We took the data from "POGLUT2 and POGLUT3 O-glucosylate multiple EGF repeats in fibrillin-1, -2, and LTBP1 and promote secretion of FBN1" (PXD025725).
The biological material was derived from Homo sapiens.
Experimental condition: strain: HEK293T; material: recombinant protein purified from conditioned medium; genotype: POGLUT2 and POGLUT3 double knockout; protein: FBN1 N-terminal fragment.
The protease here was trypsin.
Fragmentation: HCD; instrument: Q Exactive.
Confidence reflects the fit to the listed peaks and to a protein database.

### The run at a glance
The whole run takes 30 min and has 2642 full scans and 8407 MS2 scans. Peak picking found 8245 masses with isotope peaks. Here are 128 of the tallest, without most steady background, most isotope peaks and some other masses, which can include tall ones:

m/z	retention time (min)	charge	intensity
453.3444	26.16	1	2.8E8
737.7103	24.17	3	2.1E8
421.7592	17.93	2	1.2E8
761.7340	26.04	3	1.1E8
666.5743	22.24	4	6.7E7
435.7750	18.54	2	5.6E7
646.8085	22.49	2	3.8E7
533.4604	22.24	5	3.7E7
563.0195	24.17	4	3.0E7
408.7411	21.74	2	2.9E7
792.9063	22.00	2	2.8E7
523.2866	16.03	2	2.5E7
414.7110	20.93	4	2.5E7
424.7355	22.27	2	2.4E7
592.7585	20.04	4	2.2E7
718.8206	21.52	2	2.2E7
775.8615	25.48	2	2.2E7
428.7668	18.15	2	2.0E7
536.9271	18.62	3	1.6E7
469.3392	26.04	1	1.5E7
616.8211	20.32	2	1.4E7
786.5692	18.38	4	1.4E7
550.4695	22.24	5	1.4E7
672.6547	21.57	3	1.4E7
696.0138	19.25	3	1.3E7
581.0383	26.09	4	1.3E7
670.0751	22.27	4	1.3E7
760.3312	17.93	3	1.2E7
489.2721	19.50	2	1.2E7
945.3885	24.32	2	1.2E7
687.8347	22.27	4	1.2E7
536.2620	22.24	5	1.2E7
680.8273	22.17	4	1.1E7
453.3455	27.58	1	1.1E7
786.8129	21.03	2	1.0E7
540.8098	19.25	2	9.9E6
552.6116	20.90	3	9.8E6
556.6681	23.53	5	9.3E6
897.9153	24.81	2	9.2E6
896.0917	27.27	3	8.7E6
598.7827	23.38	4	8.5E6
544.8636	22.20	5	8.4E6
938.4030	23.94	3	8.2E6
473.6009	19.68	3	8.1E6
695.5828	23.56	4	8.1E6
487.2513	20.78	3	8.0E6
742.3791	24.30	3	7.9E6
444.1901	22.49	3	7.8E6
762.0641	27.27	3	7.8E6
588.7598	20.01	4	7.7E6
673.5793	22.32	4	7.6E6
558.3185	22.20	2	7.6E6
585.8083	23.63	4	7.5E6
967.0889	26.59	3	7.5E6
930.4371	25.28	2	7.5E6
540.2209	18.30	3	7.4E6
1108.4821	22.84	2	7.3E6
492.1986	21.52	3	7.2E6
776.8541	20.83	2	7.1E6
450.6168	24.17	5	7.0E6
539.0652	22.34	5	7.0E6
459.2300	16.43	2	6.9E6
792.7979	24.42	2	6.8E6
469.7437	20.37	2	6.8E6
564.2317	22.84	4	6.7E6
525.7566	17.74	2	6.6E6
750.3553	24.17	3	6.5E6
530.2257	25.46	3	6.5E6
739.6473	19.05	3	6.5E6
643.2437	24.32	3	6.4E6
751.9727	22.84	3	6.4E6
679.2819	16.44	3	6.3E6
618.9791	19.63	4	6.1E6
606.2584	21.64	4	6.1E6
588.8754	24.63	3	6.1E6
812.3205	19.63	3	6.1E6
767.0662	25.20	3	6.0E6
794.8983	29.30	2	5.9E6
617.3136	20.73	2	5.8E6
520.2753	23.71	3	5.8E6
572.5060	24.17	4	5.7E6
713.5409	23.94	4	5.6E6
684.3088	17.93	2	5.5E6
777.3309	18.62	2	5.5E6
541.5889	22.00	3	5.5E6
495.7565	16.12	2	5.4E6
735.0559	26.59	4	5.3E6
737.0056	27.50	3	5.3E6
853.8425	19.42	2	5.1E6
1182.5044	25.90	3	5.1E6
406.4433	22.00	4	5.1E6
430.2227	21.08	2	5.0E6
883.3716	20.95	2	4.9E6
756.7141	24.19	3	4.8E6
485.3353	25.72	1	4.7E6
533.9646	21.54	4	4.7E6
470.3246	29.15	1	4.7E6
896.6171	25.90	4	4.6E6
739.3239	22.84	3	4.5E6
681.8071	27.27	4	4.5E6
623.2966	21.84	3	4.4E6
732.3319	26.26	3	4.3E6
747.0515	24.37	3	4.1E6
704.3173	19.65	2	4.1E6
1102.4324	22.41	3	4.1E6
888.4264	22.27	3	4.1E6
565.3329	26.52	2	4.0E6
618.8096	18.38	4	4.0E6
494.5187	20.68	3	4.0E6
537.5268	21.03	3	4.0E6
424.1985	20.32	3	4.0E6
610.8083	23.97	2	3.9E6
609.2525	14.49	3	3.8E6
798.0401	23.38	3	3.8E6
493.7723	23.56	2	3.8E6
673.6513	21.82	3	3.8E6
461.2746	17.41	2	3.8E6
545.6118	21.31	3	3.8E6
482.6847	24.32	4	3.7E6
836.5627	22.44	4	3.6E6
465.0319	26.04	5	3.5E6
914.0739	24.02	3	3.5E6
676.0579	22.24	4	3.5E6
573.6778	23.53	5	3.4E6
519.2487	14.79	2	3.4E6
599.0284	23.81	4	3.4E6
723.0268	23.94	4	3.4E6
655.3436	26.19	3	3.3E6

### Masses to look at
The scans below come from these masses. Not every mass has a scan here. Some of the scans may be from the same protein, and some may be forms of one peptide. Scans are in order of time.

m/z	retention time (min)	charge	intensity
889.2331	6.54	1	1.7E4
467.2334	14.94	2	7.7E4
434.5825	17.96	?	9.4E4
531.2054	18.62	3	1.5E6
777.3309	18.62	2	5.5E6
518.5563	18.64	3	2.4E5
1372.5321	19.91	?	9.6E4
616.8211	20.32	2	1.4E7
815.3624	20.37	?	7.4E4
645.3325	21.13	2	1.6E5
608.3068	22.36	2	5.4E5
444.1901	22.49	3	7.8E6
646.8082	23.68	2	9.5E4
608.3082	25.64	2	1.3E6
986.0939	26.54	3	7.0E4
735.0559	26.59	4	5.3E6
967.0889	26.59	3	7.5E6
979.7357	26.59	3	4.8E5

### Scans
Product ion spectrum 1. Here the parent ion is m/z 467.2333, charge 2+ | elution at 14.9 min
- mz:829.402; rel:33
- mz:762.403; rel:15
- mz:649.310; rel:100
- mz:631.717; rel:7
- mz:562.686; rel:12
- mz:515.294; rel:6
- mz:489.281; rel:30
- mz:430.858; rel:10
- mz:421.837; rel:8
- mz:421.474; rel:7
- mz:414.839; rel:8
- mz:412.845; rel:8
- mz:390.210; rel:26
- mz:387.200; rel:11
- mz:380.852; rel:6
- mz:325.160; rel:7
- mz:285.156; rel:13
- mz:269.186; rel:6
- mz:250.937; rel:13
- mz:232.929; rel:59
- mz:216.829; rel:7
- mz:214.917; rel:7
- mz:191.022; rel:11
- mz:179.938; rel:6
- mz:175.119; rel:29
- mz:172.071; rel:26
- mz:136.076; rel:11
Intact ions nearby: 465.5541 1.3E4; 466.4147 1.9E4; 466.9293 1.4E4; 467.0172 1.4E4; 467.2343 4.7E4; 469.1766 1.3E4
Putative IDs:
1) NGLC(cam)VNTR [near certain]
From: Fibrillin-1 (FBN1, P35555)
Assigned peaks: b2 172.071 | y1 175.119 | b3 285.156 | y5(2+) 325.160 | y3 390.210 | y4 489.281 | y5 649.310 | y6 762.403

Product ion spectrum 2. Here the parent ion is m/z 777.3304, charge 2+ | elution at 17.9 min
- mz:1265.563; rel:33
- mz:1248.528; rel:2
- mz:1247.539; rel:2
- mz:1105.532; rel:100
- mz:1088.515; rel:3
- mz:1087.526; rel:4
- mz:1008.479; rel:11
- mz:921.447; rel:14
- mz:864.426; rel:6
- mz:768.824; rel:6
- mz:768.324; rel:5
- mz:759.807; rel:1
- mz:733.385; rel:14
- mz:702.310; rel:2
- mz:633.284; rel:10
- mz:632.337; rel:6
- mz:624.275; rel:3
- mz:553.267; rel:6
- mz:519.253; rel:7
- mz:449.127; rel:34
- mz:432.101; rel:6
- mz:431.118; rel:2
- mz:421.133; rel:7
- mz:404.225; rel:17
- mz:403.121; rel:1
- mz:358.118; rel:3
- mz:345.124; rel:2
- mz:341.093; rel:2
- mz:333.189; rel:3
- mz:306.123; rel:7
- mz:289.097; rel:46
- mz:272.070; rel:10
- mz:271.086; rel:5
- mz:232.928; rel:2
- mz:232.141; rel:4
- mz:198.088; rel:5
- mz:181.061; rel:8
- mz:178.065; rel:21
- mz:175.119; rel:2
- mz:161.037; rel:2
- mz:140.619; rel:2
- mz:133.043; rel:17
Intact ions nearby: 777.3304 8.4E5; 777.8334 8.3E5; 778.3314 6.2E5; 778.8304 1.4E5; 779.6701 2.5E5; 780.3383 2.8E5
Putative IDs:
1) C(cam)QC(cam)PSGMTLDATGR [near certain]
From: Fibrillin-1 (FBN1, P35555)
Assigned peaks: a1 133.043 | y1 175.119 | y2 232.141 | b2-H2O 271.086 | b2-NH3 272.070 | b2 289.097 | y3 333.189 | internal C(cam)PS 345.124 | y4 404.225 | a3 421.133 | b3-H2O 431.118 | b3-NH3 432.101 | b3 449.127 | y5 519.253 | y11(2+) 553.267 | y12-H2O(2+) 624.275 | y6 632.337 | y12(2+) 633.284 | y7 733.385 | prec-H2O(2+) 768.324 | prec-NH3(2+) 768.824 | y8 864.426 | y9 921.447 | y10 1008.479 | y11-H2O 1087.526 | y11-NH3 1088.515 | y11 1105.532 | y12-NH3 1248.528 | y12 1265.563

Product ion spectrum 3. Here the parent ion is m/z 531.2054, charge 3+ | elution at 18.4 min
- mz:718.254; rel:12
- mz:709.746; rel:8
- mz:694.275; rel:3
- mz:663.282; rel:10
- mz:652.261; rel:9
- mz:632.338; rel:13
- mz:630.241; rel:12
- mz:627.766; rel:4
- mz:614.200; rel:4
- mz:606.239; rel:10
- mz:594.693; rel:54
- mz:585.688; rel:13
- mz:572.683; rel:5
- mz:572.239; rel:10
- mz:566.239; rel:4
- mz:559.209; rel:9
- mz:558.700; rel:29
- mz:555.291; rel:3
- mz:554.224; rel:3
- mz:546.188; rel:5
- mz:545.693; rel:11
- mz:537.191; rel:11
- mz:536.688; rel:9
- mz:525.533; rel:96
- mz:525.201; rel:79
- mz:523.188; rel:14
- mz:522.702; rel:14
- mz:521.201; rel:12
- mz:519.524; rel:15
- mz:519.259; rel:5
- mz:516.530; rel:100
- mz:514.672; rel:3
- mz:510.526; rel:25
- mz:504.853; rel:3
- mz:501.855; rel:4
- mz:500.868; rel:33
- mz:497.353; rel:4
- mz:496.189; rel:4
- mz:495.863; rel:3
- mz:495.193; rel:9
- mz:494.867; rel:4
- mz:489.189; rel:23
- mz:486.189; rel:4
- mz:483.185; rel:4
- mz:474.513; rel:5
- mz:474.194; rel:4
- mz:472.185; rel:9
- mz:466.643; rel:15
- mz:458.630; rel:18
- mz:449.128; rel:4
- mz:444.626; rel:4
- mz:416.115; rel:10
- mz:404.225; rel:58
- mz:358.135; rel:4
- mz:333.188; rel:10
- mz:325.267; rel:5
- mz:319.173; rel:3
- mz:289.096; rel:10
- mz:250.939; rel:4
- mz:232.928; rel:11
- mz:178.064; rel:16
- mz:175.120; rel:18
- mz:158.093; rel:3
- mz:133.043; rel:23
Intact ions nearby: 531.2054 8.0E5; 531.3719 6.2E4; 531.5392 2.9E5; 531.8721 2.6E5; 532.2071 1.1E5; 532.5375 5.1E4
Putative IDs: no confident match

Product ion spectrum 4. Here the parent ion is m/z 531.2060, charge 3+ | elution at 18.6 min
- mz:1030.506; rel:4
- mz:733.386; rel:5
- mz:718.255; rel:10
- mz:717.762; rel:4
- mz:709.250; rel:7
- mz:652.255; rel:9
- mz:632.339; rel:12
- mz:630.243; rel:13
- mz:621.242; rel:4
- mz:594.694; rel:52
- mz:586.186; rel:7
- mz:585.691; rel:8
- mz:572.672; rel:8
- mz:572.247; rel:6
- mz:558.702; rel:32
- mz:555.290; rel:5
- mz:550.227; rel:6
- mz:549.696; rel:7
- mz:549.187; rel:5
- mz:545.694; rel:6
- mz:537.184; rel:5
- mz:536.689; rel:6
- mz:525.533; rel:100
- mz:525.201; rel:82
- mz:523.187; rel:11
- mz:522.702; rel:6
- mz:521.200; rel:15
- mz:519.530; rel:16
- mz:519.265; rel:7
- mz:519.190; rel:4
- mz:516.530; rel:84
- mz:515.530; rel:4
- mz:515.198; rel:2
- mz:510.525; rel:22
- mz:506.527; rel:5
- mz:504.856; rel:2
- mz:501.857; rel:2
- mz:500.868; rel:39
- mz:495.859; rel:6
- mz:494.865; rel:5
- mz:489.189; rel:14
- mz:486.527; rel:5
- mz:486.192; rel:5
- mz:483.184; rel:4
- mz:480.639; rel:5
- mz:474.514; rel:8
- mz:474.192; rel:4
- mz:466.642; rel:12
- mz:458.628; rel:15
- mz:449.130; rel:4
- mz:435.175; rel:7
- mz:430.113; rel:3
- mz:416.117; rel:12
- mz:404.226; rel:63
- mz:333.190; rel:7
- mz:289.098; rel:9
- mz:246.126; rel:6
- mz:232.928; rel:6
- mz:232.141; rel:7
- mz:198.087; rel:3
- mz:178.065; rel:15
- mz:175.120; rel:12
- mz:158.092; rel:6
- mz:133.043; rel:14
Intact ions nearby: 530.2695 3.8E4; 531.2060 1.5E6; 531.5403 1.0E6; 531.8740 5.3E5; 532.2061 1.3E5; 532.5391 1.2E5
Putative IDs: unidentified

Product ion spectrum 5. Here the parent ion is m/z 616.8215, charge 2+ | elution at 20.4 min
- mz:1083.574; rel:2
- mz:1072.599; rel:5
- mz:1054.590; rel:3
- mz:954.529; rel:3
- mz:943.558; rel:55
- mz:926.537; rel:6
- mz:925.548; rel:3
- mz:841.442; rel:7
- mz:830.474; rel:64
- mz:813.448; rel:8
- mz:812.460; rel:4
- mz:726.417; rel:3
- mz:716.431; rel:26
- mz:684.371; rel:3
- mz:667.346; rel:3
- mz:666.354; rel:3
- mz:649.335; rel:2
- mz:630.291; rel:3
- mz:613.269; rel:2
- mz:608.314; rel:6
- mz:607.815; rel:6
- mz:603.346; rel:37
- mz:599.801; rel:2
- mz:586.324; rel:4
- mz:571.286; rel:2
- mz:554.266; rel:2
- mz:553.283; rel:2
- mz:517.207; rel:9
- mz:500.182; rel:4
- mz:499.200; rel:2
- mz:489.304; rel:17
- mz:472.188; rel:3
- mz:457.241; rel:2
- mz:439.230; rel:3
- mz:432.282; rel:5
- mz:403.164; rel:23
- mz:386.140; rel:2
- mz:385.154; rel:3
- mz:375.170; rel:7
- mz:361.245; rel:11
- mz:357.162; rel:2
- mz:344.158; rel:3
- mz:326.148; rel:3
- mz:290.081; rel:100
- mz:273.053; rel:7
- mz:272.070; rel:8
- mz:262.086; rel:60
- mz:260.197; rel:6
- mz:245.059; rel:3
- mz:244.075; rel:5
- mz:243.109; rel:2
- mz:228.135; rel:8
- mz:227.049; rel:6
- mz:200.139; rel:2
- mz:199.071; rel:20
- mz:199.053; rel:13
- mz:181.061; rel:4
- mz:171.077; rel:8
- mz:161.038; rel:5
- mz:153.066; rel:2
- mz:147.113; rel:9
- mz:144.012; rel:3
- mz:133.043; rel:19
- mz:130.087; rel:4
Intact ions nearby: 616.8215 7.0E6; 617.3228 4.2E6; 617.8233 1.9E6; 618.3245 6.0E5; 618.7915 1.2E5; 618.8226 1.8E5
Putative IDs:
1) C(cam)EININGATLK [near certain]
From: Fibrillin-1 (FBN1, P35555)
Assigned peaks: y1-NH3 130.087 | a1 133.043 | y1 147.113 | internal IN-CO 200.139 | internal IN 228.135 | internal NGA 243.109 | y2 260.197 | a2 262.086 | b2-H2O 272.070 | b2 290.081 | internal NGAT 344.158 | y3 361.245 | a3 375.170 | b3-H2O 385.154 | b3 403.164 | y4 432.282 | y5 489.304 | b4-H2O 499.200 | b4-NH3 500.182 | b4 517.207 | y6-NH3 586.324 | y6 603.346 | prec-H2O(2+) 607.815 | prec-H2O(2+) iso1 608.314 | b5-NH3 613.269 | b5 630.291 | y7 716.431 | y8-H2O 812.460 | y8-NH3 813.448 | y8 830.474 | y9-H2O 925.548 | y9-NH3 926.537 | y9 943.558 | y10-H2O 1054.590 | y10 1072.599

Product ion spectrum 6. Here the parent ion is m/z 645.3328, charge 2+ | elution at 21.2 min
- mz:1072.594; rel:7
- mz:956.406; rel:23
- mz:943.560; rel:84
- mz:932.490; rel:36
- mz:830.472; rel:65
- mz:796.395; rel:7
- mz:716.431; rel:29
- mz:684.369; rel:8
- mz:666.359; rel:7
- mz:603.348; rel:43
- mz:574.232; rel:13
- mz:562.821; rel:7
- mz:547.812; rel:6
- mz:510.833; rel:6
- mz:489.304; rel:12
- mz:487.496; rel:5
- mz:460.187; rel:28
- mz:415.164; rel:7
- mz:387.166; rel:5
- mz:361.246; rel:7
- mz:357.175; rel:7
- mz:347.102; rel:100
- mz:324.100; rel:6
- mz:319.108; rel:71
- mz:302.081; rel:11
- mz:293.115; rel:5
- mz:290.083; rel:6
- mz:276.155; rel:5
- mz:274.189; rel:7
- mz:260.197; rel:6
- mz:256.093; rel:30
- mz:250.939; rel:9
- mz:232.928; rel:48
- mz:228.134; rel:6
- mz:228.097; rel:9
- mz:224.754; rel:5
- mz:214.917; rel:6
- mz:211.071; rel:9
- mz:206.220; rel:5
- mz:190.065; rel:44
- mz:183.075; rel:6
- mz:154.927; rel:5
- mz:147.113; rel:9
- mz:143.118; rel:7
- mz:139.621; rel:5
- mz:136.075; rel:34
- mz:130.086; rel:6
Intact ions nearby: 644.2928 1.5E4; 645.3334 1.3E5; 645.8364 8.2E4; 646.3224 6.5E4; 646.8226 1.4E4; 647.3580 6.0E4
Compared with scan 5, the neutral mass is about 57.02 Da heavier. Shared peaks include scan 5's y2, y3, y5, y6, y7, y8, y9 and y10. Moved by the same mass: that scan's b2 to 347.102, b3 to 460.187, b4 to 574.232.
Putative IDs:
1) (cam)-C(cam)EININGATLK [very likely]
From: Fibrillin-1 (FBN1, P35555)
Assigned peaks: y1-NH3 130.086 | y1 147.113 | a1 190.065 | internal IN 228.134 | y2 260.197 | a2 319.108 | b2 347.102 | internal EIN 357.175 | y3 361.246 | b3 460.187 | y5 489.304 | b4 574.232 | y6 603.348 | y7 716.431 | y8 830.472 | y9 943.560 | y10 1072.594

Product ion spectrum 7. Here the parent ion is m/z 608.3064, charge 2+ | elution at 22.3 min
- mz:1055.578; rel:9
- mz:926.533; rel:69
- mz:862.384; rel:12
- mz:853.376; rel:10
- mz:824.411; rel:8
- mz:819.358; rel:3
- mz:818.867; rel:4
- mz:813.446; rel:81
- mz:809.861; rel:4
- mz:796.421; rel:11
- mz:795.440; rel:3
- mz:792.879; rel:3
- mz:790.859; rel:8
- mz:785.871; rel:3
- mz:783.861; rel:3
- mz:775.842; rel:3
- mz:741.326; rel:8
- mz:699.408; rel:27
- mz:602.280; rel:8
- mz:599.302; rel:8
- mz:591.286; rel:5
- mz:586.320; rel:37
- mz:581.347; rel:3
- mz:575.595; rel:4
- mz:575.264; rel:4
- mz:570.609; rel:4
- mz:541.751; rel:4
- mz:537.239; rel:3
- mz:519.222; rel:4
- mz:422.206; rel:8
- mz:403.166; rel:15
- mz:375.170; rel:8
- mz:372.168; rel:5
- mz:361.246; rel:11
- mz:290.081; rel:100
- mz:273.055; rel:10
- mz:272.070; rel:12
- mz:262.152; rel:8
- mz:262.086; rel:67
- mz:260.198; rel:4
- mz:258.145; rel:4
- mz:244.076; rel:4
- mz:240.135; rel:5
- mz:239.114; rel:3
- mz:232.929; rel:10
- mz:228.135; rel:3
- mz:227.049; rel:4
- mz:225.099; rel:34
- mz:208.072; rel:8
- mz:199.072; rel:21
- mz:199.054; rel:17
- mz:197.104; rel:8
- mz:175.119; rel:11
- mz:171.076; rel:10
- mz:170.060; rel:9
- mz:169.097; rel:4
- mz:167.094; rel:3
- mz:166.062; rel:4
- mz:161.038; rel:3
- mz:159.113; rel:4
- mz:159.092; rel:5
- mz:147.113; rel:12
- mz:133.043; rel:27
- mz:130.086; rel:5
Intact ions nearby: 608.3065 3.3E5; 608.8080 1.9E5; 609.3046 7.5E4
Against scan 5, the neutral mass is about 17.03 Da lighter. Shared peaks include that scan's b2, b3, y1, y2 and y3. Shifted by that mass: that scan's y6 to 586.320, y7 to 699.408, y8 to 813.446, y9 to 926.533, y10 to 1055.578.
Putative IDs:
1) C(cam)EININ(-nh3)GATLK [likely]
From: Fibrillin-1 (FBN1, P35555), if the peptide is right
Assigned peaks: y1-NH3 130.086 | a1 133.043 | y1 147.113 | internal IN 228.135 | y2 260.198 | a2 262.086 | b2-H2O 272.070 | b2 290.081 | y3 361.246 | a3 375.170 | b3 403.166 | y6 586.320 | prec-H2O(2+) 599.302 | y7 699.408 | y8-H2O 795.440 | y8-NH3 796.421 | y8 813.446 | y9 926.533 | y10 1055.578

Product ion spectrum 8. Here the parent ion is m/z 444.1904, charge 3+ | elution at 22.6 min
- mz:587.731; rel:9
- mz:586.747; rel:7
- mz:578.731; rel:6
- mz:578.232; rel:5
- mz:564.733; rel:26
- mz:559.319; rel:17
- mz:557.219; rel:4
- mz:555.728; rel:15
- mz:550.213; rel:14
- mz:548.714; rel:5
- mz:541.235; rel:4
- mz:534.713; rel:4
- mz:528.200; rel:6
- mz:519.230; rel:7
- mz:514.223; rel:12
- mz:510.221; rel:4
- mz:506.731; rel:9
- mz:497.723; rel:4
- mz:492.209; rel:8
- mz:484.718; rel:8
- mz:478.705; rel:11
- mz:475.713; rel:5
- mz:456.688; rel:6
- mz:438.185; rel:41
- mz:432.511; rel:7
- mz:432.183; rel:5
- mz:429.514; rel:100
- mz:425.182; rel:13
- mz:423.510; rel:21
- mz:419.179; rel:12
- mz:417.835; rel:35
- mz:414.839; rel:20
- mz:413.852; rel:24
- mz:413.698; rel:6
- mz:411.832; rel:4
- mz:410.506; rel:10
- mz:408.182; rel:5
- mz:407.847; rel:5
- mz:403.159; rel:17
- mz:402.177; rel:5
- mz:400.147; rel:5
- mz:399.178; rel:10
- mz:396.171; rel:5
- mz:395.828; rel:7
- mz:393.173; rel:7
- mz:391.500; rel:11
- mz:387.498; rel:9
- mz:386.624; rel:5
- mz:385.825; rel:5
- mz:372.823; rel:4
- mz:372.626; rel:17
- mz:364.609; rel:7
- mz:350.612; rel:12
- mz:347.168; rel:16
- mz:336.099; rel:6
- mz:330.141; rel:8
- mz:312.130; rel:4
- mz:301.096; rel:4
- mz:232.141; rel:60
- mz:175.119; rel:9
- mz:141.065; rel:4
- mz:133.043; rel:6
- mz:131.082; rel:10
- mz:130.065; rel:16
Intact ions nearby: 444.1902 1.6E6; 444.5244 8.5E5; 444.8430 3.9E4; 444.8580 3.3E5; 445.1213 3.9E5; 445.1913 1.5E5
Putative IDs: unidentified

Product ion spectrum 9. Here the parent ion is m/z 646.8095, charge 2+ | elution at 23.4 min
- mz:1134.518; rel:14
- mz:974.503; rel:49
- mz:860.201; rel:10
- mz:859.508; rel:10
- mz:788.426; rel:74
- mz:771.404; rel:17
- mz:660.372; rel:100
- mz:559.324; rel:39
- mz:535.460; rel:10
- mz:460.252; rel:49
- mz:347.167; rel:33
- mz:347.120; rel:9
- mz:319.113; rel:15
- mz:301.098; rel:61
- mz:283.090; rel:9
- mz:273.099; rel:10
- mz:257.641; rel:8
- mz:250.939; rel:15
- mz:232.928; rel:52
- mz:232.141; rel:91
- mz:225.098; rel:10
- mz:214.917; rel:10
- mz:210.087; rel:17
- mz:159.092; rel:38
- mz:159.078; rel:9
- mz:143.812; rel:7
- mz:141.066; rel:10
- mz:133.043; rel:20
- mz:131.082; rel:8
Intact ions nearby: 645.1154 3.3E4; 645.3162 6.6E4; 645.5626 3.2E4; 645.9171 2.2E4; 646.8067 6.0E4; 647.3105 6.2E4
Putative IDs:
1) GTC(cam)WQTVIDGR [near certain]
From: Fibrillin-1 (FBN1, P35555)
Assigned peaks: a2 131.082 | Imm-C(cam) 133.043 | b2-H2O 141.066 | b2 159.078 | Imm-W 159.092 | y2 232.141 | b3-H2O 301.098 | b3 319.113 | internal C(cam)W 347.120 | y3 347.167 | y4 460.252 | y5 559.324 | y6 660.372 | y7-NH3 771.404 | y7 788.426 | y8 974.503 | y9 1134.518

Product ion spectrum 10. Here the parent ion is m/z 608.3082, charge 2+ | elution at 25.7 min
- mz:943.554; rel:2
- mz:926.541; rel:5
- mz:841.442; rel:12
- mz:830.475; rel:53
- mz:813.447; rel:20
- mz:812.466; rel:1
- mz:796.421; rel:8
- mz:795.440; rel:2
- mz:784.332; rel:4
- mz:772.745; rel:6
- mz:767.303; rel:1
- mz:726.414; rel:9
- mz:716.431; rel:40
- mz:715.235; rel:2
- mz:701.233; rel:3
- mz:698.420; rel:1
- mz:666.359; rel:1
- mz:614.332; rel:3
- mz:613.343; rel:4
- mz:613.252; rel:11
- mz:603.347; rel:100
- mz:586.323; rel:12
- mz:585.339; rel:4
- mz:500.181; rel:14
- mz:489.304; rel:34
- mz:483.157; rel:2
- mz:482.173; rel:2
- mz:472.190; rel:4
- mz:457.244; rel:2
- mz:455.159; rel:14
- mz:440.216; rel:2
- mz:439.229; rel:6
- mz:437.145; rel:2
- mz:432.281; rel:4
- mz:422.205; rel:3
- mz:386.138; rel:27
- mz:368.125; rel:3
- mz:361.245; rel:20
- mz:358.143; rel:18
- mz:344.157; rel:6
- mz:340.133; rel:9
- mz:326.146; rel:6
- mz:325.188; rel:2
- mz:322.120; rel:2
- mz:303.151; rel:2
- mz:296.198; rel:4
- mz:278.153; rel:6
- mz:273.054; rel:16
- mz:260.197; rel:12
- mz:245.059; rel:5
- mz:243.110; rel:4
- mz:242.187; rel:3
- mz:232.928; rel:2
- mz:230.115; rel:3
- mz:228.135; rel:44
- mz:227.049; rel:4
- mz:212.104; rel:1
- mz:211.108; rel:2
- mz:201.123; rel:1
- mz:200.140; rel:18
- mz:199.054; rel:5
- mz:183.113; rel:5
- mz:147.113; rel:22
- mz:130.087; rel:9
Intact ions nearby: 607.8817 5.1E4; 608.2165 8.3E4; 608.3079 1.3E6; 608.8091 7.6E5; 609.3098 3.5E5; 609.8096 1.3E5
Relative to scan 5, this peptide measures about 17.03 Da lighter. The peaks in common include scan 5's y2, y3, y4, y5, y6, y7, y8 and y9. Shifted by that mass: that scan's b2 to 273.054, b3 to 386.138, b4 to 500.181.
Putative IDs:
1) C(pyrocam)EININGATLK [likely]
From: Fibrillin-1 (FBN1, P35555), if the peptide is right
Assigned peaks: y1-NH3 130.087 | y1 147.113 | internal IN-CO 200.140 | internal GAT-H2O 212.104 | internal IN 228.135 | internal GAT 230.115 | y2-H2O 242.187 | internal NGA 243.110 | a2 245.059 | y2 260.197 | b2 273.054 | internal NGAT 344.157 | a3 358.143 | y3 361.245 | b3-H2O 368.125 | b3 386.138 | y4 432.281 | a4 472.190 | b4-H2O 482.173 | b4-NH3 483.157 | y5 489.304 | b4 500.181 | y6-H2O 585.339 | y6-NH3 586.323 | y6 603.347 | y7-H2O 698.420 | y7 716.431 | b7-NH3 767.303 | b7 784.332 | y8-H2O 812.466 | y8-NH3 813.447 | y8 830.475 | y9 943.554

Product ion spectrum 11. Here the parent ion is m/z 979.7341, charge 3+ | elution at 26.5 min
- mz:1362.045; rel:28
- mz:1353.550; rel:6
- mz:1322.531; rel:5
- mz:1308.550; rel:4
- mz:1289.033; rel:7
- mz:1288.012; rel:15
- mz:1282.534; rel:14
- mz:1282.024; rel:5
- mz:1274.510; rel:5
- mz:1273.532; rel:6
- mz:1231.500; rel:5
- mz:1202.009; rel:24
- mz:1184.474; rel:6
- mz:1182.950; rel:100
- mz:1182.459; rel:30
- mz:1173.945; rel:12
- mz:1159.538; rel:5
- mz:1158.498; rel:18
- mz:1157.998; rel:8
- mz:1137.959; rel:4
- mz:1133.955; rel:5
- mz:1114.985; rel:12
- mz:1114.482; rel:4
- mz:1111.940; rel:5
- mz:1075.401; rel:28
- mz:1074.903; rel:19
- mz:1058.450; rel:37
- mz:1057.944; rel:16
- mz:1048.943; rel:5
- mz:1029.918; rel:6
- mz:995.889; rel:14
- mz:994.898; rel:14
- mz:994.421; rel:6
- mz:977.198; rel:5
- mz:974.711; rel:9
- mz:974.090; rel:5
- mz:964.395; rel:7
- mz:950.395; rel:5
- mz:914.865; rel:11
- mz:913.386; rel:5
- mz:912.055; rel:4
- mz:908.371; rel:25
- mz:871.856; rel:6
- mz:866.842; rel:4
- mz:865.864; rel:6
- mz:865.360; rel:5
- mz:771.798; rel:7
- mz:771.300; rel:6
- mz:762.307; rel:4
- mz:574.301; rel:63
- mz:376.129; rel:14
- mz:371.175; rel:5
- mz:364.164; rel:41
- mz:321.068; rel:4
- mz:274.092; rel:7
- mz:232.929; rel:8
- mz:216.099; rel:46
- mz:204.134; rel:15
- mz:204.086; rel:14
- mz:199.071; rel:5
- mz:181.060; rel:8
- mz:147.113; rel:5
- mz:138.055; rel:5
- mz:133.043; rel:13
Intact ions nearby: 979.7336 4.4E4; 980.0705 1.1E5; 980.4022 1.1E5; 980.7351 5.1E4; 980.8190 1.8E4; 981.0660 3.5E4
Putative IDs:
1) SQC(cam)C(cam)SSLGAAWGSPC(cam)TLC(cam)QVDPIC(cam)GK with a calcium ion in place of two protons (+37.947 Da); the site is not settled [toss-up]
From: Fibrillin-1 (FBN1, P35555), if the peptide is right
Assigned peaks: Imm-C(cam) 133.043 | y1 147.113 | b2-NH3 199.071 | y2 204.134 | b2 216.099 | y3 364.164 | internal PIC(cam) 371.175 | b3 376.129 | y5 574.301 | y15(2+) 865.360 | y15(2+) iso1 865.864 | y19-H2O(2+) 1048.943 | y19(2+) 1057.944 | y19(2+) iso1 1058.450 | y20(2+) 1114.482 | y21(2+) 1157.998 | y21(2+) iso1 1158.498

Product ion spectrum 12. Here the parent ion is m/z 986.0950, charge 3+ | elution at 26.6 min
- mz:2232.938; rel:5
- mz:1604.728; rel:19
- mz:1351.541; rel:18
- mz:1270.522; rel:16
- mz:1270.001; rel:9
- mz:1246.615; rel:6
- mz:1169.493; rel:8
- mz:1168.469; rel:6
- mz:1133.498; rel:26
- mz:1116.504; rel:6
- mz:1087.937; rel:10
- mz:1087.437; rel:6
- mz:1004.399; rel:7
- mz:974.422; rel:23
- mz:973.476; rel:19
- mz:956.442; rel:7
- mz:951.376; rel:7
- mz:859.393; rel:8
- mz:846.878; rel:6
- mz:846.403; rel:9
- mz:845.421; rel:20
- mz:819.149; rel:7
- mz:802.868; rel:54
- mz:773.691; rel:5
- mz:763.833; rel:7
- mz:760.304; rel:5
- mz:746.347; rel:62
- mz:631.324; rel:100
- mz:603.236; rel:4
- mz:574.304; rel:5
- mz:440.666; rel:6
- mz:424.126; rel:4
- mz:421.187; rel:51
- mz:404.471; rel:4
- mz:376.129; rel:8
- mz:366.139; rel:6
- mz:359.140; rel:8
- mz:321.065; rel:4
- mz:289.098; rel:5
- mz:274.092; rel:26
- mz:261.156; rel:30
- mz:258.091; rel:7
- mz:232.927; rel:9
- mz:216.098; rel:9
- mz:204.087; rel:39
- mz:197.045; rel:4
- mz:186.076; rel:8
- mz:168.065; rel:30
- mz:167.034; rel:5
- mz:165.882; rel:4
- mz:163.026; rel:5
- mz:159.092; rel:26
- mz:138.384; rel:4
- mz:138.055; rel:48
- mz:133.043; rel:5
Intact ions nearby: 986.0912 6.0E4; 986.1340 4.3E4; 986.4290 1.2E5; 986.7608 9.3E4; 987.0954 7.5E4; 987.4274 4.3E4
Putative IDs: no peptide assigned

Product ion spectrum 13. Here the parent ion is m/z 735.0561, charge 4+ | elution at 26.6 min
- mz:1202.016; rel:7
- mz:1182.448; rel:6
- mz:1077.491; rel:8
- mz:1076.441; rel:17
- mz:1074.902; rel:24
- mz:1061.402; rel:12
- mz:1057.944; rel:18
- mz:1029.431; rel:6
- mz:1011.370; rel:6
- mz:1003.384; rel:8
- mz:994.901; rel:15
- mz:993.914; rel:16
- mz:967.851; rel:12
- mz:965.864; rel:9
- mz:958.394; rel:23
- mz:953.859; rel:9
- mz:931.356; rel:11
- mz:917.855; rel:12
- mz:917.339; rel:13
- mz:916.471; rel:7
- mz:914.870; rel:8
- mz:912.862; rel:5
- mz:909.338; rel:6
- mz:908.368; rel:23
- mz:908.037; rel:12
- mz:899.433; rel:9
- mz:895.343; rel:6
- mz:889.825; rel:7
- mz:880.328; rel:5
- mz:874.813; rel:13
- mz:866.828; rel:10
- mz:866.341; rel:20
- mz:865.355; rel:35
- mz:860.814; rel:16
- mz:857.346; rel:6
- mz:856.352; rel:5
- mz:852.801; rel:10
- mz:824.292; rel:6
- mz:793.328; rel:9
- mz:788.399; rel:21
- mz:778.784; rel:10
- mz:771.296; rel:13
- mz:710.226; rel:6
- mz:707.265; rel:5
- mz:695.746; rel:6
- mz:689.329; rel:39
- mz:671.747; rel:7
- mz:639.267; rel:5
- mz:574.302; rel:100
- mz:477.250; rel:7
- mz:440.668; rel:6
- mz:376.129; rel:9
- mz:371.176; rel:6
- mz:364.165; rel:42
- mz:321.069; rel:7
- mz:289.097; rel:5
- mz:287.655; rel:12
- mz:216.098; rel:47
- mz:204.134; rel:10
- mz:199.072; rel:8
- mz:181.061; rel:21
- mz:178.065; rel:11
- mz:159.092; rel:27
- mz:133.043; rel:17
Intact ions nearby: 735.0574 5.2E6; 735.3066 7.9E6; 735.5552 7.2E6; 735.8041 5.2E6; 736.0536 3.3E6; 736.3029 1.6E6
Putative IDs: unidentified

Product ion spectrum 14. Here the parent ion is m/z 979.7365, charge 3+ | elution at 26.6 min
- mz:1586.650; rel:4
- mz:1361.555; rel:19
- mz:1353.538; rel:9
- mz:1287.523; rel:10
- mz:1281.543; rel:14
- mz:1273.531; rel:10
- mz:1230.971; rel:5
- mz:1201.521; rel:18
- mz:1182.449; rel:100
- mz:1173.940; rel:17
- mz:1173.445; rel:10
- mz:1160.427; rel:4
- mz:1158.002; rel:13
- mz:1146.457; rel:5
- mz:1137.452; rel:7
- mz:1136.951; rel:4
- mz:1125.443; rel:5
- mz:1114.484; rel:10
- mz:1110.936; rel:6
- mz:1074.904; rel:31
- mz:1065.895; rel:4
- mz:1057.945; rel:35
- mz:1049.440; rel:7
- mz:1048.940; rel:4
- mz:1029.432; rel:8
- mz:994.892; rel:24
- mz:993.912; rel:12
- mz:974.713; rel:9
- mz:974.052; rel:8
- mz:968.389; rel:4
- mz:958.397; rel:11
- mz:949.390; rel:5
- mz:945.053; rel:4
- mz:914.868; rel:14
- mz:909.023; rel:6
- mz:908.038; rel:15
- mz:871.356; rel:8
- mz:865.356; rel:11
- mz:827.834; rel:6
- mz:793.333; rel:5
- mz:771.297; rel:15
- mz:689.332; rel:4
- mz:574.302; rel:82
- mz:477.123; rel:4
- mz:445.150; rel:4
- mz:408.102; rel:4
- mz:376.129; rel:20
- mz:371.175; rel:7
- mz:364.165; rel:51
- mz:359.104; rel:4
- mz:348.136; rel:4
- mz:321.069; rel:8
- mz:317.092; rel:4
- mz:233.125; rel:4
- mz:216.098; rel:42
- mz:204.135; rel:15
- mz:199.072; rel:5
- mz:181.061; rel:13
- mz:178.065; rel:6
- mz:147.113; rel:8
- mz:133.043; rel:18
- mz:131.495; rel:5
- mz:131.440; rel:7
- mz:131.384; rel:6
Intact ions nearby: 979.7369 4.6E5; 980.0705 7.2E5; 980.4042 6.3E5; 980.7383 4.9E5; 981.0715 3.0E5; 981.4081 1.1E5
Putative IDs:
1) SQC(cam)C(cam)SSLGAAWGSPC(cam)TLC(cam)QVDPIC(cam)GK and a potassium ion in place of a proton (+37.956 Da), position not fixed by the fragments [very likely]
From: Fibrillin-1 (FBN1, P35555)
Assigned peaks: Imm-C(cam) 133.043 | y1 147.113 | b2-NH3 199.072 | y2 204.135 | b2 216.098 | internal C(cam)C(cam) 321.069 | a3 348.136 | b3-NH3 359.104 | y3 364.165 | internal PIC(cam) 371.175 | b3 376.129 | internal C(cam)C(cam)S 408.102 | y5 574.302 | y13(2+) 793.333 | y14-H2O(2+) 827.834 | y15(2+) 865.356 | y24(3+) 908.038 | y16-H2O(2+) 949.390 | y16(2+) 958.397 | prec-NH3(3+) 974.052 | y17(2+) 993.912 | y18(2+) 1029.432 | y19-H2O(2+) 1048.940 | y19-NH3(2+) 1049.440 | y19(2+) 1057.945 | y20(2+) 1114.484 | y21(2+) 1158.002 | y22(2+) 1201.521 | y23(2+) 1281.543 | y24(2+) 1361.555

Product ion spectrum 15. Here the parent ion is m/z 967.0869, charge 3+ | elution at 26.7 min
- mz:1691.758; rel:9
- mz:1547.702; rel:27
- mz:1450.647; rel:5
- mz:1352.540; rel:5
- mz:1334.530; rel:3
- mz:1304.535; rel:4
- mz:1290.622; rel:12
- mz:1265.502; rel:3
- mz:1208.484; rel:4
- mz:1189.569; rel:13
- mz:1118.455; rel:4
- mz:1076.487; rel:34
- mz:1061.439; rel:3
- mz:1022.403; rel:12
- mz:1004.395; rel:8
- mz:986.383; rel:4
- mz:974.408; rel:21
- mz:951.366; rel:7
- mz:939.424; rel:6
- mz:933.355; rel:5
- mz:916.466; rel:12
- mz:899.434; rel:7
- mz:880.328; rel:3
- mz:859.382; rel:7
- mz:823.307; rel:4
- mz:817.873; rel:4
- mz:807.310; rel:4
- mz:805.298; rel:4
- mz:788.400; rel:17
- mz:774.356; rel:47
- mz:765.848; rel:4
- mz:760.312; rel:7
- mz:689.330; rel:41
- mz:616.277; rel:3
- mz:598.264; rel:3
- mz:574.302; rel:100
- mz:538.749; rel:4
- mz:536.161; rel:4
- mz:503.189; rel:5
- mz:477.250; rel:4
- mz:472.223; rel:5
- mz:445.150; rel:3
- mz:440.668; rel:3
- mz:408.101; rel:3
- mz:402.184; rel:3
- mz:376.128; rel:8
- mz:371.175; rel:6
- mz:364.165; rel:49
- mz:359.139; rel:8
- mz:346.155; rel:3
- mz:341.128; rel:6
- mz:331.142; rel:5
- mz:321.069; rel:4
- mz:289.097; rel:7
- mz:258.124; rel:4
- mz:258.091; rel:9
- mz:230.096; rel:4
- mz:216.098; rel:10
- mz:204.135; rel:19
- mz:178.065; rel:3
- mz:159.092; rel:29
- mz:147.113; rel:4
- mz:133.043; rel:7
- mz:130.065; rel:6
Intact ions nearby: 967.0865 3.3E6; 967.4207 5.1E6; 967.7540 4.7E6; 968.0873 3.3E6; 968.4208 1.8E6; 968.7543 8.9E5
Against scan 14, this peptide measures about 37.95 Da lighter. The peaks in common include that scan's b2, b3, y1, y2, y3 and y5. Shifted by that mass, divided by the ion's charge: that scan's y13(2+) to 774.356, y16(2+) to 939.424.
Putative IDs:
1) SQC(cam)C(cam)SSLGAAWGSPC(cam)TLC(cam)QVDPIC(cam)GK [near certain]
From: Fibrillin-1 (FBN1, P35555)
Assigned peaks: Imm-C(cam) 133.043 | y1 147.113 | Imm-W 159.092 | y2 204.135 | b2 216.098 | internal PC(cam)-CO 230.096 | internal PC(cam) 258.091 | internal AW 258.124 | internal QC(cam) 289.097 | internal C(cam)C(cam) 321.069 | internal WGS 331.142 | internal PC(cam)T-H2O 341.128 | y3-H2O 346.155 | internal PC(cam)T 359.139 | y3 364.165 | internal PIC(cam) 371.175 | b3 376.128 | internal LC(cam)Q 402.184 | internal C(cam)C(cam)S 408.101 | internal PC(cam)TL 472.223 | y4 477.250 | internal C(cam)QVD 503.189 | b4 536.161 | y9(2+) 538.749 | y5 574.302 | y6 689.330 | internal PC(cam)TLC(cam)Q 760.312 | y13-NH3(2+) 765.848 | y13(2+) 774.356 | y7 788.400 | b7-H2O 805.298 | y14(2+) 817.873 | b7 823.307 | b8 880.328 | y8-NH3 899.434 | b9-H2O 933.355 | y16(2+) 939.424 | b9 951.366 | b10-H2O 1004.395 | b10 1022.403 | y9 1076.487 | y10 1189.569 | b11 1208.484 | b12 1265.502 | y11 1290.622 | b13-H2O 1334.530 | b13 1352.540 | y12 1450.647 | y13 1547.702 | y15 1691.758

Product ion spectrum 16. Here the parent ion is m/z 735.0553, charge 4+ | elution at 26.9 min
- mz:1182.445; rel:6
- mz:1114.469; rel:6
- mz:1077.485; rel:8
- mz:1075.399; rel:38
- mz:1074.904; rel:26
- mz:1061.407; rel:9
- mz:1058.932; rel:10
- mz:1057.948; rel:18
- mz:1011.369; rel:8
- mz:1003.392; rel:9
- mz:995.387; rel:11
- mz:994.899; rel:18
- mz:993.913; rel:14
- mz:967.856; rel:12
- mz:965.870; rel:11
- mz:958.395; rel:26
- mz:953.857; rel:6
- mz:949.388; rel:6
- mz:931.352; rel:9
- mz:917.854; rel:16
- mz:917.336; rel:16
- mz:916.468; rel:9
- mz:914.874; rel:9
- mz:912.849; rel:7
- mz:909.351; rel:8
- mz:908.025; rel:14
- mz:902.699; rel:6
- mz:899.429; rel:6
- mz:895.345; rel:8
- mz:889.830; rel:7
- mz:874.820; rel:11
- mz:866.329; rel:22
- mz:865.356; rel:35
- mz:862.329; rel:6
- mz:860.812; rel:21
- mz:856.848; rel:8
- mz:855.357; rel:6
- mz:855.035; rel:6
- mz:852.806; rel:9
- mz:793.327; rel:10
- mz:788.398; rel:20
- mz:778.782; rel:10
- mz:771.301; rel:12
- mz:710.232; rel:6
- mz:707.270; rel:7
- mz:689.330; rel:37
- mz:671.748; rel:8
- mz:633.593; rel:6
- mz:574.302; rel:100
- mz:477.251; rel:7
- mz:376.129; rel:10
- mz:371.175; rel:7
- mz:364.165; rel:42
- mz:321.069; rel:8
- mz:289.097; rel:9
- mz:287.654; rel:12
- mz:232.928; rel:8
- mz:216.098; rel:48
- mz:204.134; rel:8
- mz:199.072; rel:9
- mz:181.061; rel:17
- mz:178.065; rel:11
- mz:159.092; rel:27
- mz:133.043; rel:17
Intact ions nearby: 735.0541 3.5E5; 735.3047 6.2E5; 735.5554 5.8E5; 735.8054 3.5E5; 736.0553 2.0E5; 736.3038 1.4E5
Same neutral mass and time as scan 14, whose y5, y13(2+), y15(2+), y16(2+), y17(2+), y19(2+), y20(2+) and y24(3+) are here too. So it is probably the same peptide, although on its own this scan gives no match.
Putative IDs: no peptide assigned

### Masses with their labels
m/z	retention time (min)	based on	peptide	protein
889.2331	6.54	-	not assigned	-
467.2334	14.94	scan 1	NGLC(cam)VNTR	FBN1
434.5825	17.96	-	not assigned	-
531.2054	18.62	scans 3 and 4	not assigned	-
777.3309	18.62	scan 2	C(cam)QC(cam)PSGMTLDATGR	FBN1
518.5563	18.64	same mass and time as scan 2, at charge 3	C(cam)QC(cam)PSGMTLDATGR	FBN1
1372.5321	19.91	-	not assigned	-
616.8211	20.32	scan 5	C(cam)EININGATLK	FBN1
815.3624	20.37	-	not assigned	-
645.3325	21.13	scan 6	(cam)-C(cam)EININGATLK	FBN1
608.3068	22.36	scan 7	C(cam)EININ(-nh3)GATLK (uncertain)	FBN1, if the peptide is right
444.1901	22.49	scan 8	not assigned	-
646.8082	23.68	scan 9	GTC(cam)WQTVIDGR	FBN1
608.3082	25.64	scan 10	C(pyrocam)EININGATLK (uncertain)	FBN1, if the peptide is right
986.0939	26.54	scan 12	not assigned	-
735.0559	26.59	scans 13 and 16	not assigned	-
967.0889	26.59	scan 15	SQC(cam)C(cam)SSLGAAWGSPC(cam)TLC(cam)QVDPIC(cam)GK	FBN1
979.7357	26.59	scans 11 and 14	SQC(cam)C(cam)SSLGAAWGSPC(cam)TLC(cam)QVDPIC(cam)GK + a potassium ion in place of a proton (+37.956 Da) (site open)	FBN1

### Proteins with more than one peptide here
- Scans 1, 2, 5, 6, 9, 14 and 15: 5 peptides of Fibrillin-1 (FBN1, P35555). These scans cover residues 851-898, 923-930 and 935-948 of its 2871 residues. Scans 7, 10 and 11 may belong here too.